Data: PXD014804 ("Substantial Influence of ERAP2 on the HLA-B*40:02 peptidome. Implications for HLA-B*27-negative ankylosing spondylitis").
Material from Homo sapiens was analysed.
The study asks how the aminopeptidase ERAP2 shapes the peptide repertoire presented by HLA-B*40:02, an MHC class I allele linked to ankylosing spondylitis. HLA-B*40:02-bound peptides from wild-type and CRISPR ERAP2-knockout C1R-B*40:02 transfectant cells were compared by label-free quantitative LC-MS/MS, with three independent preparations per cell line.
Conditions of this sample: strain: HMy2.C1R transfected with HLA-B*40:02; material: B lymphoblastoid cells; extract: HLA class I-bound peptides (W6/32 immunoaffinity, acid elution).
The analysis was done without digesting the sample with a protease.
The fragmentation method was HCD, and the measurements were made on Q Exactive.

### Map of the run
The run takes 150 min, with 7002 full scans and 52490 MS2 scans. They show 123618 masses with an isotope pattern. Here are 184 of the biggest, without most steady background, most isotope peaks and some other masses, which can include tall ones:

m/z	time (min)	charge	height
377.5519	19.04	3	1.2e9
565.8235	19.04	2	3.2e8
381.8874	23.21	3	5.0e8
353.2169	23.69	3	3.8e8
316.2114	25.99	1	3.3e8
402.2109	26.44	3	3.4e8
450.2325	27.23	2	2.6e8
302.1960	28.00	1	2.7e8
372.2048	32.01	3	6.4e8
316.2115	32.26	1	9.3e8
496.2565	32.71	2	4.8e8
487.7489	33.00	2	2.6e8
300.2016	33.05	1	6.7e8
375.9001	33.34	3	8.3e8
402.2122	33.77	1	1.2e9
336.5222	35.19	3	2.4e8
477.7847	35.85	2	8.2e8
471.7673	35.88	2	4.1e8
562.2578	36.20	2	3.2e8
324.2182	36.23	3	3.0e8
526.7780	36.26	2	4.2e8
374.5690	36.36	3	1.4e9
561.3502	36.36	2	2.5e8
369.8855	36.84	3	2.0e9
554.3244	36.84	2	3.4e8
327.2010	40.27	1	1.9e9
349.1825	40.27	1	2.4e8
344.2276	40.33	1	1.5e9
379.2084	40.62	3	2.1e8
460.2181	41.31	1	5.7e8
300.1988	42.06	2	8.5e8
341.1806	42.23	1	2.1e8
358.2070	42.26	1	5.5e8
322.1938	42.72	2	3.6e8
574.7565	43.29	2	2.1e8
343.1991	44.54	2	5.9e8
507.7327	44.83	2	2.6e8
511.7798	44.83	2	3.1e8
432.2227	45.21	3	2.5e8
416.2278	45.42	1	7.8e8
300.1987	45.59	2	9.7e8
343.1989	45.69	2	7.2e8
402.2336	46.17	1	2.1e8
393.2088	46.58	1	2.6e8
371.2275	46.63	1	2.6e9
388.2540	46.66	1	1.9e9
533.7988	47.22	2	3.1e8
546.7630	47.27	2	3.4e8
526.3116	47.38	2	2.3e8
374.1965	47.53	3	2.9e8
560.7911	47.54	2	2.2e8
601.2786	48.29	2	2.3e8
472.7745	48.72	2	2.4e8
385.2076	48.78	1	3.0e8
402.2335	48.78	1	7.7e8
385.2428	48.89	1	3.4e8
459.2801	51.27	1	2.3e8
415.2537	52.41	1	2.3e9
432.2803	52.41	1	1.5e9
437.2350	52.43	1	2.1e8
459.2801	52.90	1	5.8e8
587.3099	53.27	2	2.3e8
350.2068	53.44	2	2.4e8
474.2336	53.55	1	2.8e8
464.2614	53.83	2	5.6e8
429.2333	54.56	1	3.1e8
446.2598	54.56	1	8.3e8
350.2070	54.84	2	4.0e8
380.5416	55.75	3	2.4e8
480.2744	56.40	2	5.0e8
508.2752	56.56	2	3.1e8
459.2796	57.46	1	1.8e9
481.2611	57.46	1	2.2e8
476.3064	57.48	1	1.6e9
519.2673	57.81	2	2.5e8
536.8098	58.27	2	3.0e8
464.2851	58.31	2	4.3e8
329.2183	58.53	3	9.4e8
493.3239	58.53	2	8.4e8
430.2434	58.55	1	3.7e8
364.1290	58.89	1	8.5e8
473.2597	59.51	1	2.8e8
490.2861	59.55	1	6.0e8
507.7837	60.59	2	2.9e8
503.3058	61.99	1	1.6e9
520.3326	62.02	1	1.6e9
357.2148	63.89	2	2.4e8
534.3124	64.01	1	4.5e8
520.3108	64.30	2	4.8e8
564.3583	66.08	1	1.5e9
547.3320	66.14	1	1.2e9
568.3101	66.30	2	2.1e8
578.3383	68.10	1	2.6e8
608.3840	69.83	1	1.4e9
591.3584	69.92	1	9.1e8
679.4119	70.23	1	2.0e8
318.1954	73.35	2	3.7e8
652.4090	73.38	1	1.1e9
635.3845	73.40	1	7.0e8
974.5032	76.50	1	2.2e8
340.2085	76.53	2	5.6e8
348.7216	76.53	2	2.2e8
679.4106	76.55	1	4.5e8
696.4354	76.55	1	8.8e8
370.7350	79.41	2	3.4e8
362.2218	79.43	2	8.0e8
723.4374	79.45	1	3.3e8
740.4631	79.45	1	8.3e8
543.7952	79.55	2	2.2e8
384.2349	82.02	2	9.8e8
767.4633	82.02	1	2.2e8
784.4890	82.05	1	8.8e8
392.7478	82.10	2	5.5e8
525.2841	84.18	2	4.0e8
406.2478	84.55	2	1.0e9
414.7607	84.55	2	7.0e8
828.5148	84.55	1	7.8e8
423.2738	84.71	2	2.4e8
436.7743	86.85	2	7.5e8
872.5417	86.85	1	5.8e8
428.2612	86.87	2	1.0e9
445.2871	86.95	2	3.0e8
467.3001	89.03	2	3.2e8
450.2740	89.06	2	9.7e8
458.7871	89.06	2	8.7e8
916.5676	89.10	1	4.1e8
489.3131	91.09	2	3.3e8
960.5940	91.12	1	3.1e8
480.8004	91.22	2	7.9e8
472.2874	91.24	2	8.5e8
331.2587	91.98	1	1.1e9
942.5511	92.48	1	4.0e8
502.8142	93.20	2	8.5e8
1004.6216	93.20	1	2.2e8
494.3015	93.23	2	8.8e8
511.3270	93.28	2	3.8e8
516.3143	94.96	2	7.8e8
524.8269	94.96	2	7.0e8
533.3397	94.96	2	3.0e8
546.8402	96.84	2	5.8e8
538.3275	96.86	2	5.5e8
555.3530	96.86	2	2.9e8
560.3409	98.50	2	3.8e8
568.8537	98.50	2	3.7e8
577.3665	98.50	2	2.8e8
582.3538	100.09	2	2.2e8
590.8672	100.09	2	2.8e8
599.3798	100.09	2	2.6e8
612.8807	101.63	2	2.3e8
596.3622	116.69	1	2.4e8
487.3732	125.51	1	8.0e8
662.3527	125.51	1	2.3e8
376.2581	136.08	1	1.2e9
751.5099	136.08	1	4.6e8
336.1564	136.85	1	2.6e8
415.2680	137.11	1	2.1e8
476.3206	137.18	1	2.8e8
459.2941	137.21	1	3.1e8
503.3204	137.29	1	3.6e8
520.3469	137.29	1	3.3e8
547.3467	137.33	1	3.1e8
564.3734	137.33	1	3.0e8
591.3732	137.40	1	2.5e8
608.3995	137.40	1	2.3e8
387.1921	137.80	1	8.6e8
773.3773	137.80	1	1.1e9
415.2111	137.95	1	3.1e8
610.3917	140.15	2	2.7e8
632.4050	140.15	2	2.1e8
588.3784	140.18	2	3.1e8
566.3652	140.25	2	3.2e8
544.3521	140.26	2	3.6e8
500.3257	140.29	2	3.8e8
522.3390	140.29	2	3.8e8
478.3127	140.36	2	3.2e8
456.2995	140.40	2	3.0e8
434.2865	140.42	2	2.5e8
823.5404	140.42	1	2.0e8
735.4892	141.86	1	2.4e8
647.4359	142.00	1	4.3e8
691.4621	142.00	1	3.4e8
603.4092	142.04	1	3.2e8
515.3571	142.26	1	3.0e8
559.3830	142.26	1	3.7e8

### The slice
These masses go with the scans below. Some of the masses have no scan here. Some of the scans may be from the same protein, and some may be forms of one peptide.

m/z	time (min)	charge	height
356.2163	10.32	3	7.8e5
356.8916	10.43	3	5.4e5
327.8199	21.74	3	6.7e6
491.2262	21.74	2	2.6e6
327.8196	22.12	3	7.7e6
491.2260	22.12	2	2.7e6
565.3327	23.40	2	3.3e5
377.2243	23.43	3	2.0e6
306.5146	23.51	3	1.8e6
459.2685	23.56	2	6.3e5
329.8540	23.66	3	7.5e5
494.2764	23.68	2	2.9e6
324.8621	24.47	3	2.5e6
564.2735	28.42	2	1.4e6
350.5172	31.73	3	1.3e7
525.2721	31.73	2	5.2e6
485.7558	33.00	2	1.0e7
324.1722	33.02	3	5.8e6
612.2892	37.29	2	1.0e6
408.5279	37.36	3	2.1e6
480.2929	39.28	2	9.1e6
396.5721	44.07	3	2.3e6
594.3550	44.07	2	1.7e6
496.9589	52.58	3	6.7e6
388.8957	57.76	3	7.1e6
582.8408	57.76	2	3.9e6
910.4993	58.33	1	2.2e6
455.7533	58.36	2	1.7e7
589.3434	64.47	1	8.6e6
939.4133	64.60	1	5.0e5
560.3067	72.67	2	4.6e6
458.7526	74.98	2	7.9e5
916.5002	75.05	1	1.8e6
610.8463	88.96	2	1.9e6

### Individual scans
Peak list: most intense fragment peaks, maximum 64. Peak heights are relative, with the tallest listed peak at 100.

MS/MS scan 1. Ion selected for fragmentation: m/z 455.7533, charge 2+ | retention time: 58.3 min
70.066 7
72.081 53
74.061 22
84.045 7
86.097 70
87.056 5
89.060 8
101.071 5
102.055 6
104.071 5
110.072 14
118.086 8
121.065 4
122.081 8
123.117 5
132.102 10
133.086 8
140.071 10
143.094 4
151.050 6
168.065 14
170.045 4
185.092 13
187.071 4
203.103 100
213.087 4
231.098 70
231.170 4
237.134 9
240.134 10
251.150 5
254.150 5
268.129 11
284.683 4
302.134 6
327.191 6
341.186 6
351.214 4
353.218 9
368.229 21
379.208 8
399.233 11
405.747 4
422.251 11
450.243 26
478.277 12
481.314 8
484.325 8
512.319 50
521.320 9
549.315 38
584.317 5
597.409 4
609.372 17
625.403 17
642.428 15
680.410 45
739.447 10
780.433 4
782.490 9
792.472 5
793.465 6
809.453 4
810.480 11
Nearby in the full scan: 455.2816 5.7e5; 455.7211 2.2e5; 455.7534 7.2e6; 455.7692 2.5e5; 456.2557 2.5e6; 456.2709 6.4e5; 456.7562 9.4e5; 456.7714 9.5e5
Hits: {"TEAGALHVL": "99%"}
From: Tyrosine-protein kinase JAK3 (JAK3, P52333)
Fragment matches:
- 132.102: y1
- 231.170: y2
- 368.229: y3
- 481.314: y4
- 609.372: y6
- 680.410: y7
- 809.453: y8
- 231.098: b2
- 302.134: b3
- 213.087: b2-H2O
- 74.061: a1
- 203.103: a2
- 237.134: internal HV
- 251.150: internal LH
- 379.208: internal GALH
- 72.081: V immonium
- 84.045: E-H2O immonium
- 86.097: L/I immonium
- 102.055: E immonium
- 110.072: H immonium

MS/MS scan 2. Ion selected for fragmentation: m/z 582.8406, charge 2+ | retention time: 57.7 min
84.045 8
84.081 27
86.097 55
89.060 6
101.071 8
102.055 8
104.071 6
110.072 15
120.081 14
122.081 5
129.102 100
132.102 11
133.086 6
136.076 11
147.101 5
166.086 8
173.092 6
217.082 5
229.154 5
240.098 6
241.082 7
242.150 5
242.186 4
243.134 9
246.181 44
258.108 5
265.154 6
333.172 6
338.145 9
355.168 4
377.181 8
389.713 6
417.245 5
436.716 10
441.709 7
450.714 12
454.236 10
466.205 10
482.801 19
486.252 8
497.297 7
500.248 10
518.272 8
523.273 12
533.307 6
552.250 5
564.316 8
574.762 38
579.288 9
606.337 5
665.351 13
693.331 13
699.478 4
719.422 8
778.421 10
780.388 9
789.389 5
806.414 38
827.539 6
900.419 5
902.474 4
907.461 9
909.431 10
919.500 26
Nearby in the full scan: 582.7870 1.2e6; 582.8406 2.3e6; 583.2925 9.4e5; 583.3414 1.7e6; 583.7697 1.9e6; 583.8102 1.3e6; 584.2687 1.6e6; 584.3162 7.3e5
Hits: {"AEHQINLIKV": "99%"}
From: Small ribosomal subunit protein eS12 (RPS12, P25398)
Fragment matches:
- 246.181: y2
- 699.478: y6
- 827.539: y7
- 482.801: y8++
- 338.145: b3
- 466.205: b4
- 579.288: b5
- 693.331: b6
- 806.414: b7
- 919.500: b8
- 229.154: y2-NH3
- 789.389: b7-NH3
- 902.474: b8-NH3
- 173.092: a2
- 778.421: a7
- 84.045: E-H2O immonium
- 84.081: K-NH3 immonium
- 86.097: L/I immonium
- 101.071: Q immonium
- 102.055: E immonium
- 110.072: H immonium

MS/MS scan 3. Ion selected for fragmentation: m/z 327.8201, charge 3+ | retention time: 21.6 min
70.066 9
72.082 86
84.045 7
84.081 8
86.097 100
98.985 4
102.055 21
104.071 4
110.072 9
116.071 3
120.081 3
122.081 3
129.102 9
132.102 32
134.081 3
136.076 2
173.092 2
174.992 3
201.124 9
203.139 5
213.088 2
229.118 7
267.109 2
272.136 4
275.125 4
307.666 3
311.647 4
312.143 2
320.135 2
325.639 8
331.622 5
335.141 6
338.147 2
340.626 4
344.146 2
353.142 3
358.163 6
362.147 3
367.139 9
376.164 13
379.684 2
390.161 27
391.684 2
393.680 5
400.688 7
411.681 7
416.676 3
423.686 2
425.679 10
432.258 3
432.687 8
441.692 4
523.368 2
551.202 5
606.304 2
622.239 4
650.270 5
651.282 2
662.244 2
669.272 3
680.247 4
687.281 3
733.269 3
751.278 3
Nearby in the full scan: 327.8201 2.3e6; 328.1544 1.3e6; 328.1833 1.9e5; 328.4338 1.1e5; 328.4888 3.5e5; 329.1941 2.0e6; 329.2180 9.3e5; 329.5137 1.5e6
Hits: {"VEM[+15.9949]HHEAL": "99%"}
From: Elongation factor 1-alpha 1 (EEF1A1, P68104) (or a close relative)
Fragment matches:
- 132.102: y1
- 203.139: y2
- 606.304: y5
- 441.692: y7++
- 229.118: b2
- 650.270: b5
- 325.639: b5++
- 390.161: b6++
- 425.679: b7++
- 432.687: y7-H2O++
- 416.676: b7-H2O++
- 201.124: a2
- 267.109: internal HE
- 275.125: internal HH
- 320.135: internal HEA-H2O
- 338.147: internal HEA
- 551.202: internal EM[+15.9949]HH
- 72.082: V immonium
- 84.045: E-H2O immonium
- 86.097: L/I immonium
- 102.055: E immonium
- 110.072: H immonium

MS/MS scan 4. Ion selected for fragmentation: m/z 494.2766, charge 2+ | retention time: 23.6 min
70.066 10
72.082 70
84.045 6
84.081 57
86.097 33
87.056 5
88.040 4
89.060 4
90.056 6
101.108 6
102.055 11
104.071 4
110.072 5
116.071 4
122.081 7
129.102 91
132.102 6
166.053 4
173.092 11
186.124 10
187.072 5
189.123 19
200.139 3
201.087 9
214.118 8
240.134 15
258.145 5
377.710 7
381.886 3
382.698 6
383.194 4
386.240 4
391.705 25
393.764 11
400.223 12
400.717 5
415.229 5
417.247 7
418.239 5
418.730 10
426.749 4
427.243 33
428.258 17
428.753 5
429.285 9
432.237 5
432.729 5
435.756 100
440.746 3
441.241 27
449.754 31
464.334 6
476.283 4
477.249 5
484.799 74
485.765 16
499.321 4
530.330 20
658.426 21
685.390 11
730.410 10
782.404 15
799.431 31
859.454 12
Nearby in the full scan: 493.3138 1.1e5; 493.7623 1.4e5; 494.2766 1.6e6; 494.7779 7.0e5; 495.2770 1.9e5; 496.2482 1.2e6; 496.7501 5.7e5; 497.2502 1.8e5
Hits: {"KEKLGENVA": "99%"}
From: F-box only protein 7 (FBXO7, Q9Y3I1)
Fragment matches:
- 90.056: y1
- 189.123: y2
- 730.410: y7
- 859.454: y8
- 258.145: b2
- 386.240: b3
- 499.321: b4
- 685.390: b6
- 799.431: b7
- 400.223: b7++
- 449.754: b8++
- 240.134: b2-H2O
- 782.404: b7-NH3
- 391.705: b7-NH3++
- 440.746: b8-H2O++
- 441.241: b8-NH3++
- 101.108: a1
- 485.765: precursor-NH3++
- 72.082: V immonium
- 84.045: E-H2O immonium
- 84.081: K-NH3 immonium
- 86.097: L/I immonium
- 87.056: N immonium
- 102.055: E immonium

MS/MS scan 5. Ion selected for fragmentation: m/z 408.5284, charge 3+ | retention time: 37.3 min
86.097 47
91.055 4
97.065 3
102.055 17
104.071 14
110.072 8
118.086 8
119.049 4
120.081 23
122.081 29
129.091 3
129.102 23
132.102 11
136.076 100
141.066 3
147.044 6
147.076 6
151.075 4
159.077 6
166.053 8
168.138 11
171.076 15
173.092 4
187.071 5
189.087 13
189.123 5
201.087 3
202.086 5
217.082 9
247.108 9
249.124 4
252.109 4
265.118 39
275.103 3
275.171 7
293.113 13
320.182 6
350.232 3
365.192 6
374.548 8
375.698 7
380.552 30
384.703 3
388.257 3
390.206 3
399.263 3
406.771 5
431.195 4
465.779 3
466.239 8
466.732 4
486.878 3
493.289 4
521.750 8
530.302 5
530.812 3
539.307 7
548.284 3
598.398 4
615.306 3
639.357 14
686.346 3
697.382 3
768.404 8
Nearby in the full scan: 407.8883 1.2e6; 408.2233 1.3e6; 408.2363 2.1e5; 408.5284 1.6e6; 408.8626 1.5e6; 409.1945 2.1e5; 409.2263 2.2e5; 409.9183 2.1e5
Hits: {"YEYEGGHIKGA": "99%"}
From: M-phase inducer phosphatase 1 (CDC25A, P30304)
Fragment matches:
- 147.076: y2
- 275.171: y3
- 388.257: y4
- 639.357: y7
- 320.182: y7++
- 768.404: y8
- 384.703: y8++
- 466.239: y9++
- 293.113: b2
- 375.698: y8-H2O++
- 521.750: y10-H2O++
- 275.103: b2-H2O
- 265.118: a2
- 159.077: internal EG-CO
- 187.071: internal EG
- 252.109: internal GGH
- 365.192: internal GGHI
- 86.097: L/I immonium
- 102.055: E immonium
- 110.072: H immonium
- 136.076: Y immonium

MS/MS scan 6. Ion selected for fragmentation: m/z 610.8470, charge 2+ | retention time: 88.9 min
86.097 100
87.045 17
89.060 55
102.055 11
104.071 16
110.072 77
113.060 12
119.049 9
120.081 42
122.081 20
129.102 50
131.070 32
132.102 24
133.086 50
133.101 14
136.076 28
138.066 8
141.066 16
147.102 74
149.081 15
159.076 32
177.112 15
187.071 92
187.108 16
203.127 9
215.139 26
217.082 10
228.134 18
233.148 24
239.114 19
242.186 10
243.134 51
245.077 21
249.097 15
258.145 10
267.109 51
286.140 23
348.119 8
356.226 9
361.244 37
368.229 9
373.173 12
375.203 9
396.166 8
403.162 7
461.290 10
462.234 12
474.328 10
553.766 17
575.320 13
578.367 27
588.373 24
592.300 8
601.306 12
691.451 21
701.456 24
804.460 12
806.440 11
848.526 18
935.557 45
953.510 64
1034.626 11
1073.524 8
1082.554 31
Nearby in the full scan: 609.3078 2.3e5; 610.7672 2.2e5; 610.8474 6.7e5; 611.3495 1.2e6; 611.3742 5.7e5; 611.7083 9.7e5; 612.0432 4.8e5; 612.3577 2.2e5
Hits: {"GEVSFINIKTL": "99%"}
From: Eukaryotic translation initiation factor 3 subunit D (EIF3D, O15371)
Fragment matches:
- 132.102: y1
- 233.148: y2
- 361.244: y3
- 474.328: y4
- 588.373: y5
- 701.456: y6
- 848.526: y7
- 935.557: y8
- 1034.626: y9
- 187.071: b2
- 286.140: b3
- 373.173: b4
- 215.139: y2-H2O
- 159.076: a2
- 258.145: a3
- 375.203: internal FIN
- 462.234: internal SFIN
- 86.097: L/I immonium
- 102.055: E immonium
- 120.081: F immonium

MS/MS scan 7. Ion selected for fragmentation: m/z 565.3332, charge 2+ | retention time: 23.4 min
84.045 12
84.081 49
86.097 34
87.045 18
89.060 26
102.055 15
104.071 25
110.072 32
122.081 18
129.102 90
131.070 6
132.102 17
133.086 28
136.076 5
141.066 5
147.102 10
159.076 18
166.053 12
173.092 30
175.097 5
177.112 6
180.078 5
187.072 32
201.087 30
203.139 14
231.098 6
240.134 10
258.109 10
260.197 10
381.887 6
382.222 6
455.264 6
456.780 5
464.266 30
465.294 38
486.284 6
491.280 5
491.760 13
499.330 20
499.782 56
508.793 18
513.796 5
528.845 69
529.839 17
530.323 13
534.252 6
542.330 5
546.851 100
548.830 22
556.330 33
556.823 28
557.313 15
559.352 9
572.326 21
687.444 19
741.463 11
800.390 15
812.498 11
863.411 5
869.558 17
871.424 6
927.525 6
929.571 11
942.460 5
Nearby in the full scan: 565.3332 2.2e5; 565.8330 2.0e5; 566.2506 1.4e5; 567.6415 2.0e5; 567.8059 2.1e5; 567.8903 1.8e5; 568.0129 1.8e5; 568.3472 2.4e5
Hits: {"AENKKKIDAL": "99%"}
From: Microtubule-actin cross-linking factor 1, isoforms 1/2/3/4/5 (MACF1, Q9UPN3)
Fragment matches:
- 132.102: y1
- 203.139: y2
- 559.352: y5
- 687.444: y6
- 929.571: y8
- 465.294: y8++
- 201.087: b2
- 812.498: b7
- 927.525: b8
- 464.266: b8++
- 499.782: b9++
- 456.780: y8-NH3++
- 455.264: b8-H2O++
- 491.280: b9-NH3++
- 173.092: a2
- 556.330: precursor-H2O++
- 556.823: precursor-NH3++
- 84.045: E-H2O immonium
- 84.081: K-NH3 immonium
- 86.097: L/I immonium
- 102.055: E immonium

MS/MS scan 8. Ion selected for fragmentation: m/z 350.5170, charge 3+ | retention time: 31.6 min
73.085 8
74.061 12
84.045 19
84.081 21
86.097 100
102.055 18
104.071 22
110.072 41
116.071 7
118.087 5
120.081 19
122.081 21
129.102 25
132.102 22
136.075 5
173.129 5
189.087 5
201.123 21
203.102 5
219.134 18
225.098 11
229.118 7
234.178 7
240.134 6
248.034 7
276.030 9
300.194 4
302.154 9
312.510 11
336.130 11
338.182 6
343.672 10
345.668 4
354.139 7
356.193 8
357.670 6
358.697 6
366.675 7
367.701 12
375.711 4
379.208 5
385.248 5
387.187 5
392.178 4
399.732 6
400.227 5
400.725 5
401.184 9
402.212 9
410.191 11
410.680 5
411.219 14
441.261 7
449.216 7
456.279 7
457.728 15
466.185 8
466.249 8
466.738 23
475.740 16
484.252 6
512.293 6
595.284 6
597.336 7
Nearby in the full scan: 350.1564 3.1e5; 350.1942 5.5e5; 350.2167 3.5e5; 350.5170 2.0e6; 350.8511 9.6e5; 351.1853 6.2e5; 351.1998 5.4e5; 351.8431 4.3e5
Hits: {"VESHIQHSL": "99%"}
From: Zinc finger SWIM domain-containing protein 1 (ZSWIM1, Q9BR11)
Fragment matches:
- 132.102: y1
- 219.134: y2
- 356.193: y3
- 484.252: y4
- 597.336: y5
- 367.701: y6++
- 411.219: y7++
- 475.740: y8++
- 229.118: b2
- 338.182: y3-H2O
- 358.697: y6-H2O++
- 402.212: y7-H2O++
- 466.738: y8-H2O++
- 201.123: a2
- 225.098: internal SH
- 336.130: internal ESH-H2O
- 354.139: internal ESH
- 379.208: internal HIQ
- 84.045: E-H2O immonium
- 86.097: L/I immonium
- 102.055: E immonium
- 110.072: H immonium

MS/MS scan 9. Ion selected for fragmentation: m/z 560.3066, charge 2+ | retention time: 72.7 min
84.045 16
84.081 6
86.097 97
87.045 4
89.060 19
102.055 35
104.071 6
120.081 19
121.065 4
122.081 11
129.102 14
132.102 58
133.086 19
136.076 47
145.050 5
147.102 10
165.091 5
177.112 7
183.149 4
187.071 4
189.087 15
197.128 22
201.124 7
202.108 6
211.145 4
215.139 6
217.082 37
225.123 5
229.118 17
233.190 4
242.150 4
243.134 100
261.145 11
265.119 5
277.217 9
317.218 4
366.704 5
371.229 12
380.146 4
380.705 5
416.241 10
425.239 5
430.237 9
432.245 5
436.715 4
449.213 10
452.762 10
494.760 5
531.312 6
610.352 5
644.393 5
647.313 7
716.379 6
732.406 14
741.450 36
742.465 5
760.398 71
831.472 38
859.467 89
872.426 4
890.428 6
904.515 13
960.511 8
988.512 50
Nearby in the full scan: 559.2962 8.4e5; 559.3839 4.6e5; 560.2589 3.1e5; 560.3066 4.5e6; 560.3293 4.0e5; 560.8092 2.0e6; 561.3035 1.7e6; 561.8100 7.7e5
Hits: {"YERPTLVEL": "85%", "another sequence or form": "15%"}
From: BEN domain-containing protein 4 (BEND4, Q6ZU67)
Fragment matches:
- 132.102: y1
- 261.145: y2
- 449.213: b3
- 647.313: b5
- 760.398: b6
- 380.705: b6++
- 859.467: b7
- 430.237: b7++
- 988.512: b8
- 494.760: b8++
- 243.134: y2-H2O
- 265.119: a2
- 732.406: a6
- 831.472: a7
- 960.511: a8
- 197.128: internal TL-H2O
- 201.124: internal VE-CO
- 215.139: internal TL
- 229.118: internal VE
- 84.045: E-H2O immonium
- 86.097: L/I immonium
- 102.055: E immonium
- 136.076: Y immonium

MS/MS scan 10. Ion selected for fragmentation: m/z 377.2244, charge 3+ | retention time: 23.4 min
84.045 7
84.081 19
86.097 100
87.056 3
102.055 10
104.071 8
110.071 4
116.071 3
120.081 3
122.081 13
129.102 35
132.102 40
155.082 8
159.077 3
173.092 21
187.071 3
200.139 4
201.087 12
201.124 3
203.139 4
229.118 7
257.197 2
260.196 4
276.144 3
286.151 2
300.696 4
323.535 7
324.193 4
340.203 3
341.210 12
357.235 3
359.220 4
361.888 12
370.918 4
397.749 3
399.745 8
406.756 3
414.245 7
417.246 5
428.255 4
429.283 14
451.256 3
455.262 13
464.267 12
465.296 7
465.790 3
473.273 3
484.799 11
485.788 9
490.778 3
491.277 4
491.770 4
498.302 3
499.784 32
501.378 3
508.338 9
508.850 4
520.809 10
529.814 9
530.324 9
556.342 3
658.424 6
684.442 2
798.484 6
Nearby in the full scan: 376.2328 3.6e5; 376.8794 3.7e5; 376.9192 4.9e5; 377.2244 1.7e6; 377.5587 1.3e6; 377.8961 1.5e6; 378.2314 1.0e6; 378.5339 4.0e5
Same neutral mass as scan 7, at another charge and at about the same time. Recurring here: scan 7's b2, b8++, b9++, y1, y2 and y8++.
Hits: {"AENKKKIDAL": "98%"}
From: Microtubule-actin cross-linking factor 1, isoforms 1/2/3/4/5 (MACF1, Q9UPN3)
Fragment matches:
- 132.102: y1
- 203.139: y2
- 465.296: y8++
- 529.814: y9++
- 201.087: b2
- 406.756: b7++
- 464.267: b8++
- 499.784: b9++
- 520.809: y9-H2O++
- 341.210: b6-H2O++
- 397.749: b7-H2O++
- 455.262: b8-H2O++
- 490.778: b9-H2O++
- 491.277: b9-NH3++
- 173.092: a2
- 159.077: internal DA-CO
- 187.071: internal DA
- 201.124: internal ID-CO
- 229.118: internal ID
- 257.197: internal KK
- 84.045: E-H2O immonium
- 84.081: K-NH3 immonium
- 86.097: L/I immonium
- 87.056: N immonium
- 102.055: E immonium

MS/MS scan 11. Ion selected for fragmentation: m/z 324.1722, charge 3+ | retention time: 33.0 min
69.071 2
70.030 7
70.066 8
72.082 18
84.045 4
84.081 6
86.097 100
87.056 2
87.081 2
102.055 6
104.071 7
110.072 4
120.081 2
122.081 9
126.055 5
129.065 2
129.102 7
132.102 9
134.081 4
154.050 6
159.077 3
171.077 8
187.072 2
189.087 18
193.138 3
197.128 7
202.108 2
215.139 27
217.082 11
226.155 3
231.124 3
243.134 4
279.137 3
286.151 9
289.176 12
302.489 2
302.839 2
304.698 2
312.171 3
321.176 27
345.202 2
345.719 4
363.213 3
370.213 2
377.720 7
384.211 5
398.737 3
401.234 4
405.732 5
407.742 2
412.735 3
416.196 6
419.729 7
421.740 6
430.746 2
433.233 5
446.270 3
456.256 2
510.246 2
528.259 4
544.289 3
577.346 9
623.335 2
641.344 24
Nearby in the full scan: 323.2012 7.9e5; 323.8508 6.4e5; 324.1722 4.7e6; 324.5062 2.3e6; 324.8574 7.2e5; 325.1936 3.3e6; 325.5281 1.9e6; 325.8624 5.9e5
Hits: {"SEIPKHM[+15.9949]L": "99%"}
From: Translin-associated protein X (TSNAX, Q99598)
Fragment matches:
- 132.102: y1
- 279.137: y2
- 416.196: y3
- 544.289: y4
- 641.344: y5
- 321.176: y5++
- 377.720: y6++
- 217.082: b2
- 215.139: y2-CH4SO
- 577.346: y5-CH4SO
- 289.176: y5-CH4SO++
- 345.719: y6-CH4SO++
- 433.233: y7-H2O++
- 189.087: a2
- 302.839: precursor-CH4SO+++
- 226.155: internal PK
- 243.134: internal EI
- 363.213: internal PKH
- 510.246: internal PKHM[+15.9949]
- 70.066: P immonium
- 84.045: E-H2O immonium
- 84.081: K-NH3 immonium
- 86.097: L/I immonium
- 102.055: E immonium
- 110.072: H immonium

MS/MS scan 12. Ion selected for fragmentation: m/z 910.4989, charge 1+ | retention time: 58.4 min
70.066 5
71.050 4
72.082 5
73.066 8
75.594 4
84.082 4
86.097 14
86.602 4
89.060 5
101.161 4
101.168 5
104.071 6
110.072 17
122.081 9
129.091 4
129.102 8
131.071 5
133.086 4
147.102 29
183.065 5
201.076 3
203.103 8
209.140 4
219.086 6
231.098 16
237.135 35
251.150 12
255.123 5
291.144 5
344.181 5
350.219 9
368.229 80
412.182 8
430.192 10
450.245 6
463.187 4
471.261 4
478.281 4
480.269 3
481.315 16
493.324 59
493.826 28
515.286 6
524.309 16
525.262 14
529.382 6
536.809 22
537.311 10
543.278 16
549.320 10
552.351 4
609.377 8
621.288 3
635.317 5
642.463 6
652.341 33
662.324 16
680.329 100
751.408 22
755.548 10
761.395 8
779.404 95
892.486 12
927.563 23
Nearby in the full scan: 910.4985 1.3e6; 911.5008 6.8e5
Same neutral mass as scan 1, at another charge and at about the same time. The peaks in common include that scan's b2, y3, y4 and y6.
Hits: {"TEAGALHVL": "99%"}
From: Tyrosine-protein kinase JAK3 (JAK3, P52333)
Fragment matches:
- 368.229: y3
- 481.315: y4
- 552.351: y5
- 609.377: y6
- 231.098: b2
- 430.192: b5
- 543.278: b6
- 680.329: b7
- 779.404: b8
- 350.219: y3-H2O
- 412.182: b5-H2O
- 525.262: b6-H2O
- 662.324: b7-H2O
- 761.395: b8-H2O
- 203.103: a2
- 515.286: a6
- 652.341: a7
- 751.408: a8
- 892.486: precursor-H2O
- 209.140: internal HV-CO
- 237.135: internal HV
- 251.150: internal LH
- 72.082: V immonium
- 86.097: L/I immonium
- 110.072: H immonium

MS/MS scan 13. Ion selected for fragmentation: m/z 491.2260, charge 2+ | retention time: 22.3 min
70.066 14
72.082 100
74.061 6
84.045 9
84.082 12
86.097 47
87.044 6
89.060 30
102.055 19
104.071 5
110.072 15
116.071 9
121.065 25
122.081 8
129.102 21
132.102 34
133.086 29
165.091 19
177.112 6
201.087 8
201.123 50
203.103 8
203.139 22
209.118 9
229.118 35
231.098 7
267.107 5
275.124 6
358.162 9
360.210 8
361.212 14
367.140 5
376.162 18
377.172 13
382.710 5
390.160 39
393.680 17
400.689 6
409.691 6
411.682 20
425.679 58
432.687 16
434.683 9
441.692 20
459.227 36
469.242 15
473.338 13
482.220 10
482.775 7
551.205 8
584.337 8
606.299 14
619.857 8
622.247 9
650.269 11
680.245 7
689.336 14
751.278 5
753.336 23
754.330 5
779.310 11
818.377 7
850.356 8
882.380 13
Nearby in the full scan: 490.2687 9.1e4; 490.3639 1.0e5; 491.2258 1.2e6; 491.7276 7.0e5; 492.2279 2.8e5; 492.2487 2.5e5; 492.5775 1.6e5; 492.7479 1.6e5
Same neutral mass as scan 3, at another charge. Shared peaks include that scan's b2, b5, b6++, b7++, y1, y2, y5 and y7++.
Hits: {"VEM[+15.9949]HHEAL": "99%"}
From: Elongation factor 1-alpha 1 (EEF1A1, P68104) (or a close relative)
Fragment matches:
- 132.102: y1
- 203.139: y2
- 469.242: y4
- 606.299: y5
- 753.336: y6
- 377.172: y6++
- 882.380: y7
- 441.692: y7++
- 229.118: b2
- 650.269: b5
- 779.310: b6
- 390.160: b6++
- 850.356: b7
- 425.679: b7++
- 689.336: y6-CH4SO
- 818.377: y7-CH4SO
- 409.691: y7-CH4SO++
- 432.687: y7-H2O++
- 201.123: a2
- 459.227: precursor-CH4SO++
- 482.220: precursor-H2O++
- 201.087: internal EA
- 267.107: internal HE
- 275.124: internal HH
- 551.205: internal EM[+15.9949]HH
- 72.082: V immonium
- 84.045: E-H2O immonium
- 86.097: L/I immonium
- 102.055: E immonium
- 110.072: H immonium

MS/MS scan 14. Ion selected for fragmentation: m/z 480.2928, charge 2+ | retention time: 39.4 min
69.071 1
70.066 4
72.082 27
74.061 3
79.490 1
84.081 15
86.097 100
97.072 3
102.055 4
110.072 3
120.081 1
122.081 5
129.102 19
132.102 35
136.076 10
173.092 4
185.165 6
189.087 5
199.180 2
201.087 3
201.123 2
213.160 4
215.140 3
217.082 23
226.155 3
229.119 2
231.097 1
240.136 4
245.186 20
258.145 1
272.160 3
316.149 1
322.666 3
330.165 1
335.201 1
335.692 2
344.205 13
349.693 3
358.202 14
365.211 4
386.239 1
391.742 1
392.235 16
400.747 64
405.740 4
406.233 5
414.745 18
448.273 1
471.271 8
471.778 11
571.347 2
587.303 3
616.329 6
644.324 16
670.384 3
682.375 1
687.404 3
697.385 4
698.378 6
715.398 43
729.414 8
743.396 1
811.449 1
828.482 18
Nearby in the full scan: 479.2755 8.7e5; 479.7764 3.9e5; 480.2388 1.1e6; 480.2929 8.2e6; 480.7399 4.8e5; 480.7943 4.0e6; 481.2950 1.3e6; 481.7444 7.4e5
Hits: {"KEKTEVIL": "75%", "another sequence or form": "25%"}
Fragment matches:
- 132.102: y1
- 245.186: y2
- 258.145: b2
- 386.239: b3
- 616.329: b5
- 715.398: b6
- 358.202: b6++
- 828.482: b7
- 414.745: b7++
- 240.136: b2-H2O
- 697.385: b6-H2O
- 698.378: b6-NH3
- 349.693: b6-NH3++
- 811.449: b7-NH3
- 405.740: b7-H2O++
- 406.233: b7-NH3++
- 687.404: a6
- 471.778: precursor-NH3++
- 185.165: internal VI-CO
- 201.123: internal EV-CO
- 213.160: internal VI
- 229.119: internal EV
- 231.097: internal TE
- 330.165: internal TEV
- 72.082: V immonium
- 74.061: T immonium
- 84.081: K-NH3 immonium
- 86.097: L/I immonium
- 102.055: E immonium

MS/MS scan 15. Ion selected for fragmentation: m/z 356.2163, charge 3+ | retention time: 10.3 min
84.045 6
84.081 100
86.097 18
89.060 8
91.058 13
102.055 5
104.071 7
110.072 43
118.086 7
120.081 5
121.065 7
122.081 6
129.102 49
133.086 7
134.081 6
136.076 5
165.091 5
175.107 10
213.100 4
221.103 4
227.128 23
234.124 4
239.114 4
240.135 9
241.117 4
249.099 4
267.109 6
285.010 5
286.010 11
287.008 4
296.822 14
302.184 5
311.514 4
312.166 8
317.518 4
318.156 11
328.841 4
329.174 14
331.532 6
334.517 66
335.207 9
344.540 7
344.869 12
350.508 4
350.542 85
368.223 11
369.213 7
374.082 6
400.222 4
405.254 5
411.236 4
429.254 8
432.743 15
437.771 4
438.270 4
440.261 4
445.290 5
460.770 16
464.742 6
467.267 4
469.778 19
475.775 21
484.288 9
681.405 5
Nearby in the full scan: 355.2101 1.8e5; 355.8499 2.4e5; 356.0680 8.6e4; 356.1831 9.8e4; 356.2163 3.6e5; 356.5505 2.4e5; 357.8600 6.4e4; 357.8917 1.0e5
Hits: {"KEKLQKHGV": "99%"}
From: Dehydrodolichyl diphosphate synthase complex subunit DHDDS (DHDDS, Q86SQ9)
Fragment matches:
- 118.086: y1
- 175.107: y2
- 312.166: y3
- 440.261: y4
- 681.405: y6
- 405.254: y7++
- 469.778: y8++
- 460.770: y8-H2O++
- 240.135: b2-H2O
- 241.117: b2-NH3
- 121.065: b2-NH3++
- 369.213: b3-NH3
- 437.771: b7-H2O++
- 350.542: precursor-NH3+++
- 84.045: E-H2O immonium
- 84.081: K-NH3 immonium
- 86.097: L/I immonium
- 102.055: E immonium
- 110.072: H immonium
- 438.270: b7-H2O++ iso1

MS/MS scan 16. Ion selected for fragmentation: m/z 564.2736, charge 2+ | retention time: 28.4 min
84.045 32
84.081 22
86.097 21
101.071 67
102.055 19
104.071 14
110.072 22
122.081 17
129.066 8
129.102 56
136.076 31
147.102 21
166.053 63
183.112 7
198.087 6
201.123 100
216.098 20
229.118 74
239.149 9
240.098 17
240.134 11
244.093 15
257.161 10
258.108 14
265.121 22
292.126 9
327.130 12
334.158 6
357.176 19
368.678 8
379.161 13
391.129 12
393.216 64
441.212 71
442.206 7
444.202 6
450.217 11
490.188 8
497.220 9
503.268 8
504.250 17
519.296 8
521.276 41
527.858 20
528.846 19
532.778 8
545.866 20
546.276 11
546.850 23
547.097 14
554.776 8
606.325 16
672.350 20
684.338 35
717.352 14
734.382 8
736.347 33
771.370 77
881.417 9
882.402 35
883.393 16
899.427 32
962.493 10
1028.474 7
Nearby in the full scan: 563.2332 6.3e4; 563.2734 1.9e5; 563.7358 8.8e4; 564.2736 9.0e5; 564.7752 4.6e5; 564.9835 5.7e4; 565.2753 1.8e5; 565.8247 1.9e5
Hits: {"VEQSYQKVM[+15.9949]": "99%"}
From: Microtubule-actin cross-linking factor 1, isoforms 1/2/3/4/5 (MACF1, Q9UPN3)
Fragment matches:
- 166.053: y1
- 265.121: y2
- 393.216: y3
- 521.276: y4
- 684.338: y5
- 771.370: y6
- 899.427: y7
- 450.217: y7++
- 1028.474: y8
- 229.118: b2
- 357.176: b3
- 962.493: b8
- 503.268: y4-H2O
- 504.250: y4-NH3
- 334.158: y5-NH3++
- 881.417: y7-H2O
- 882.402: y7-NH3
- 441.212: y7-H2O++
- 201.123: a2
- 198.087: internal QS-H2O
- 216.098: internal QS
- 240.098: internal EQ-H2O
- 257.161: internal QK
- 258.108: internal EQ
- 292.126: internal YQ
- 379.161: internal QSY
- 519.296: internal YQKV
- 84.045: E-H2O immonium
- 84.081: K-NH3 immonium
- 101.071: Q immonium
- 102.055: E immonium
- 136.076: Y immonium

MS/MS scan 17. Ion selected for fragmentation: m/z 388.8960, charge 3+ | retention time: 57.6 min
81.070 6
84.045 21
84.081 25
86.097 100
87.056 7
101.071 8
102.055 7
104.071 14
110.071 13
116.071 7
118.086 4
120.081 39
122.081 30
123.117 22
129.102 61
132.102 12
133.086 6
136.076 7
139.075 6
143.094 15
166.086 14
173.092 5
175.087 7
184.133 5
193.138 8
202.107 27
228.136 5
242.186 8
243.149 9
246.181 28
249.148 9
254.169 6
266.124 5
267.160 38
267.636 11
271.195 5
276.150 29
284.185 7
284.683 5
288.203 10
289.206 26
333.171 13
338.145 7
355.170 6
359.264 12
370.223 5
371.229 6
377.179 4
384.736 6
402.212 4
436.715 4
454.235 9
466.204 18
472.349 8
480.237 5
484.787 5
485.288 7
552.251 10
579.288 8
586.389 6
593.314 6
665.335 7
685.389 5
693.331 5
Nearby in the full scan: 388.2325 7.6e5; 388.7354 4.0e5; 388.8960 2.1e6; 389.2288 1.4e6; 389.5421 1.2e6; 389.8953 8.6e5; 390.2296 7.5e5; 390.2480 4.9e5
The same neutral mass as scan 2, in a different charge state and at about the same time. Recurring here: that scan's b3, b4, b5, b6 and y2.
Hits: {"AEHQINLIKV": "99%"}
From: Small ribosomal subunit protein eS12 (RPS12, P25398)
Fragment matches:
- 118.086: y1
- 246.181: y2
- 359.264: y3
- 472.349: y4
- 586.389: y5
- 338.145: b3
- 466.204: b4
- 579.288: b5
- 693.331: b6
- 173.092: a2
- 665.335: a6
- 84.045: E-H2O immonium
- 84.081: K-NH3 immonium
- 86.097: L/I immonium
- 87.056: N immonium
- 101.071: Q immonium
- 102.055: E immonium
- 110.071: H immonium

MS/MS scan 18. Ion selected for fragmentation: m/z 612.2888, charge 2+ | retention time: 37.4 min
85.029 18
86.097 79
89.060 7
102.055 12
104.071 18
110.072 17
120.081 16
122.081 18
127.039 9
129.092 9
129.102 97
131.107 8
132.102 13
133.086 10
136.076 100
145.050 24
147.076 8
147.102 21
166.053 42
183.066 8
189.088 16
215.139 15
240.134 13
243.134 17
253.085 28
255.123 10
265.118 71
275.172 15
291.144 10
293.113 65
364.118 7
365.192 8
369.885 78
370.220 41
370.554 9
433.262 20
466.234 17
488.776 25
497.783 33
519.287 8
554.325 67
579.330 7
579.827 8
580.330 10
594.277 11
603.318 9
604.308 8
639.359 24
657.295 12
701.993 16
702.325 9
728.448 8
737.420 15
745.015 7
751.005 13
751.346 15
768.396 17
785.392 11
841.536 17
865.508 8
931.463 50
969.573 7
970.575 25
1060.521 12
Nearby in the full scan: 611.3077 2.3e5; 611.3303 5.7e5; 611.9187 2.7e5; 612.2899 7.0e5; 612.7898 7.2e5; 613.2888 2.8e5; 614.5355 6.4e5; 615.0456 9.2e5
The same neutral mass as scan 5, at another charge and at about the same time. Shared peaks include scan 5's b2, y2, y3, y7, y8 and y9++.
Hits: {"YEYEGGHIKGA": "99%"}
From: M-phase inducer phosphatase 1 (CDC25A, P30304)
Fragment matches:
- 147.076: y2
- 275.172: y3
- 639.359: y7
- 768.396: y8
- 931.463: y9
- 466.234: y9++
- 293.113: b2
- 265.118: a2
- 365.192: internal GGHI
- 86.097: L/I immonium
- 102.055: E immonium
- 110.072: H immonium
- 136.076: Y immonium

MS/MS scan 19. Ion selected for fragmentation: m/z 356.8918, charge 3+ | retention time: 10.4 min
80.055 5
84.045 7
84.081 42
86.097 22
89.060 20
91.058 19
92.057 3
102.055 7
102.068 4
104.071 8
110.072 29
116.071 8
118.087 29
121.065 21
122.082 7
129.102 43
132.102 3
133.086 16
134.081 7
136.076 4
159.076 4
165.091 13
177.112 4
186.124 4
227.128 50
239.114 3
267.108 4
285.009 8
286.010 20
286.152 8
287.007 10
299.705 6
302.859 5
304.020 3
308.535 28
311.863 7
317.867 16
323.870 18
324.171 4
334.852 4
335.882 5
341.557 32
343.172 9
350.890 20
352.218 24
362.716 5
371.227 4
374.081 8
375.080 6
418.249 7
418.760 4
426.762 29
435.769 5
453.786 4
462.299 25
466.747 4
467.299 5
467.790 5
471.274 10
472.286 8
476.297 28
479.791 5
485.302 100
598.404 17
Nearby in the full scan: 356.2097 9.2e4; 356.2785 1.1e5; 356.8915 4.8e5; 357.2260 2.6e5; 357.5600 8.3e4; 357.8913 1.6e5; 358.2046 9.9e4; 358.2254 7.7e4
Hits: {"REGKPRKVV": "99%"}
From: Small ribosomal subunit protein eS12 (RPS12, P25398)
Fragment matches:
- 118.087: y1
- 598.404: y5
- 299.705: y5++
- 286.152: b2
- 343.172: b3
- 471.274: b4
- 362.716: b6++
- 426.762: b7++
- 476.297: b8++
- 418.249: b7-NH3++
- 350.890: precursor-H2O+++
- 84.045: E-H2O immonium
- 84.081: K-NH3 immonium
- 102.055: E immonium

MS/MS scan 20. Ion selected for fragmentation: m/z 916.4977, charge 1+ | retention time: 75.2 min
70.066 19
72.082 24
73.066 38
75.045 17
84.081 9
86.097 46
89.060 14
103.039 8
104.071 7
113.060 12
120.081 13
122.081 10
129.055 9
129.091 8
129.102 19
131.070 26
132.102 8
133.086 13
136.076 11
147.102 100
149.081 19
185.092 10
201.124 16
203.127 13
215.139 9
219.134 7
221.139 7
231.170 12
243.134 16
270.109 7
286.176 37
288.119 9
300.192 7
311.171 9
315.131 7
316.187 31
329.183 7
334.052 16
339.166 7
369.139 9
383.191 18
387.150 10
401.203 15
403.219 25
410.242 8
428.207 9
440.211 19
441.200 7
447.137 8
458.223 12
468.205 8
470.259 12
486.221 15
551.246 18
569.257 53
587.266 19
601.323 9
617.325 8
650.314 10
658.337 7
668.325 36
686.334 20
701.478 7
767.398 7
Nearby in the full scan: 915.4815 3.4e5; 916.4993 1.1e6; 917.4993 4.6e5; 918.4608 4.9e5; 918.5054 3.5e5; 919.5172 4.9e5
Hits: {"EEAGVTVVL": "98%"}
From: Transcription termination factor 1 (TTF1, Q15361)
Fragment matches:
- 132.102: y1
- 231.170: y2
- 387.150: b4
- 486.221: b5
- 587.266: b6
- 686.334: b7
- 369.139: b4-H2O
- 468.205: b5-H2O
- 569.257: b6-H2O
- 668.325: b7-H2O
- 767.398: b8-H2O
- 458.223: a5
- 658.337: a7
- 300.192: internal VTV
- 329.183: internal AGVT
- 72.082: V immonium
- 86.097: L/I immonium

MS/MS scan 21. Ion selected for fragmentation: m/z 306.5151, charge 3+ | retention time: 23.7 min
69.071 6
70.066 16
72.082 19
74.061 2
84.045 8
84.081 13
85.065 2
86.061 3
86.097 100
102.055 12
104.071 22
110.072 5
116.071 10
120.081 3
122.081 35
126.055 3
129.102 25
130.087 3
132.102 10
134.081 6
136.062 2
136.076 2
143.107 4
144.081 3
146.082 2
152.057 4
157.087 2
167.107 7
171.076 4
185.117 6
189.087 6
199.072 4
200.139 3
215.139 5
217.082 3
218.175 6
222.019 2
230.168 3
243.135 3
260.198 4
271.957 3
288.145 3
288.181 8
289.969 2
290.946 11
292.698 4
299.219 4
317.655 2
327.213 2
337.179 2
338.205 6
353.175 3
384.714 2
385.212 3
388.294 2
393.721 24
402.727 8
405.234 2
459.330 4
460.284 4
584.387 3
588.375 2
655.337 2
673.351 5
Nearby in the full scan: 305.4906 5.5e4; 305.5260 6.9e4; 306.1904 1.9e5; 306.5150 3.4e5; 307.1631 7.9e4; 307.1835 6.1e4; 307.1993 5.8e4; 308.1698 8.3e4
Hits: {"IESEAKKL": "95%"}
From: Centrosome-associated protein 350 (CEP350, Q5VT06)
Fragment matches:
- 132.102: y1
- 260.198: y2
- 388.294: y3
- 459.330: y4
- 230.168: y4++
- 588.375: y5
- 338.205: y6++
- 402.727: y7++
- 243.135: b2
- 393.721: b7++
- 384.714: b7-H2O++
- 385.212: b7-NH3++
- 215.139: a2
- 84.045: E-H2O immonium
- 84.081: K-NH3 immonium
- 86.097: L/I immonium
- 102.055: E immonium

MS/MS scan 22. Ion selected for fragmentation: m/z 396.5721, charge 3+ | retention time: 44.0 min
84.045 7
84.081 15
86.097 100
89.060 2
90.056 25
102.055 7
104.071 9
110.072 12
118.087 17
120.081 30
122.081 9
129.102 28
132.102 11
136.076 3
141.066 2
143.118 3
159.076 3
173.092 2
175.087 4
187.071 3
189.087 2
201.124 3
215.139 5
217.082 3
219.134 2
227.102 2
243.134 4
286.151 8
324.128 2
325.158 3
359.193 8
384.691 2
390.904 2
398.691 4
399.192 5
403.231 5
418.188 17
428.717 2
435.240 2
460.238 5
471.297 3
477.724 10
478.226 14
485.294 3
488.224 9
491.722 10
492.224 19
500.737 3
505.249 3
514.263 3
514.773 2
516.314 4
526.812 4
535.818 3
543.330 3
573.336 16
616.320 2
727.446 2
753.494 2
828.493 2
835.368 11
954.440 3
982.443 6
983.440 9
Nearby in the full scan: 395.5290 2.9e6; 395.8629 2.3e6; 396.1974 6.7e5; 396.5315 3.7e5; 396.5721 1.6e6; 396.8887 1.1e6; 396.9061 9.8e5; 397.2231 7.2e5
Hits: {"IEKRIISETV": "90%"}
From: Microtubule-actin cross-linking factor 1, isoforms 1/2/3/4/5 (MACF1, Q9UPN3)
Fragment matches:
- 118.087: y1
- 219.134: y2
- 243.134: b2
- 753.494: b6
- 485.294: b8++
- 535.818: b9++
- 201.124: y2-H2O
- 526.812: b9-H2O++
- 215.139: a2
- 84.045: E-H2O immonium
- 84.081: K-NH3 immonium
- 86.097: L/I immonium
- 102.055: E immonium

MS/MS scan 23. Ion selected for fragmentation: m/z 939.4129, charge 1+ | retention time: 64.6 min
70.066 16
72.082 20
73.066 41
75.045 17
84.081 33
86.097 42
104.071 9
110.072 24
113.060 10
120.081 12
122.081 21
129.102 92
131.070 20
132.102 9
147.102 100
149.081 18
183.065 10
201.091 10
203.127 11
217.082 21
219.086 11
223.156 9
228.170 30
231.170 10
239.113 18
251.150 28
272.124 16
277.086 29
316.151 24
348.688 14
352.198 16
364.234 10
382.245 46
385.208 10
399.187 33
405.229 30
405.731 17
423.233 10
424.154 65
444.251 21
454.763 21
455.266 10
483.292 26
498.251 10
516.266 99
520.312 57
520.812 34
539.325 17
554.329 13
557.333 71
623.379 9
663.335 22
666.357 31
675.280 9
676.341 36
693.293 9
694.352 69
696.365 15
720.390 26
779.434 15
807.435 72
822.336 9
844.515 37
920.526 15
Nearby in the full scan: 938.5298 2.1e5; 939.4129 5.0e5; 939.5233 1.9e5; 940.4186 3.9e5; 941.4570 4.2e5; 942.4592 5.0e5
Hits: {"M[+15.9949]EFPTAEV": "99%"}
From: Zinc finger SWIM domain-containing protein 1 (ZSWIM1, Q9BR11)
Fragment matches:
- 516.266: y5
- 663.335: y6
- 277.086: b2
- 424.154: b3
- 693.293: b6
- 822.336: b7
- 498.251: y5-H2O
- 675.280: b6-H2O
- 70.066: P immonium
- 72.082: V immonium
- 120.081: F immonium

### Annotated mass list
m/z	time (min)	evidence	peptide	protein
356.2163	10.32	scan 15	KEKLQKHGV	DHDDS
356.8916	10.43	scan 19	REGKPRKVV	RPS12
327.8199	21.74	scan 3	VEM[+15.9949]HHEAL	EEF1A1 (or a close relative)
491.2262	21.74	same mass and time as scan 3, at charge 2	VEM[+15.9949]HHEAL	EEF1A1 (or a close relative)
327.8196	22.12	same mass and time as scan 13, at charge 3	VEM[+15.9949]HHEAL	EEF1A1 (or a close relative)
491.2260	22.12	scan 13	VEM[+15.9949]HHEAL	EEF1A1 (or a close relative)
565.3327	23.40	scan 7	AENKKKIDAL	MACF1
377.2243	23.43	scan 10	AENKKKIDAL	MACF1
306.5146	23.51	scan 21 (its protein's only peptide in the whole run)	IESEAKKL	CEP350 (rests on one peptide)
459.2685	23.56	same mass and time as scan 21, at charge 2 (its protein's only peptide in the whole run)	IESEAKKL	CEP350 (rests on one peptide)
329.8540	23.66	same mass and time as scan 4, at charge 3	KEKLGENVA	FBXO7
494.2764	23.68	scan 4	KEKLGENVA	FBXO7
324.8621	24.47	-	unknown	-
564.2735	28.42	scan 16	VEQSYQKVM[+15.9949]	MACF1
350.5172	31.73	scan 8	VESHIQHSL	ZSWIM1
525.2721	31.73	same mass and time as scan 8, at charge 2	VESHIQHSL	ZSWIM1
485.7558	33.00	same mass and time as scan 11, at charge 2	SEIPKHM[+15.9949]L	TSNAX
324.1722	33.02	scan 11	SEIPKHM[+15.9949]L	TSNAX
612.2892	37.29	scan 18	YEYEGGHIKGA	CDC25A
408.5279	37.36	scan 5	YEYEGGHIKGA	CDC25A
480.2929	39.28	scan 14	KEKTEVIL (uncertain)	-
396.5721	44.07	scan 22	IEKRIISETV	MACF1
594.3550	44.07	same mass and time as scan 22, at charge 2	IEKRIISETV	MACF1
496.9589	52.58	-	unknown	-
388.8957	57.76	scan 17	AEHQINLIKV	RPS12
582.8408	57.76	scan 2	AEHQINLIKV	RPS12
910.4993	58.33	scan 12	TEAGALHVL	JAK3
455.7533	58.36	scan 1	TEAGALHVL	JAK3
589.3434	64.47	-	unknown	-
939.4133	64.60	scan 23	M[+15.9949]EFPTAEV	ZSWIM1
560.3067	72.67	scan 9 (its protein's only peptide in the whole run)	YERPTLVEL	BEND4 (rests on one peptide)
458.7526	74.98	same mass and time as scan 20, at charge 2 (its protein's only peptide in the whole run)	EEAGVTVVL	TTF1 (rests on one peptide)
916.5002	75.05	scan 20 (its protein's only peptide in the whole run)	EEAGVTVVL	TTF1 (rests on one peptide)
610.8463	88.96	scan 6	GEVSFINIKTL	EIF3D

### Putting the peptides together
- Scans 2, 17 and 19: 2 peptides of Small ribosomal subunit protein eS12 (RPS12, P25398). These scans cover residues 70-79 and 96-104 of its 132 residues.
- Scans 7, 10, 16 and 22: 3 peptides of Microtubule-actin cross-linking factor 1, isoforms 1/2/3/4/5 (MACF1, Q9UPN3). These scans cover residues 936-944, 1643-1652 and 3746-3755 of its 7388 residues.
- Scans 8 and 23: 2 peptides of Zinc finger SWIM domain-containing protein 1 (ZSWIM1, Q9BR11). These scans cover residues 159-166 and 322-330 of its 485 residues.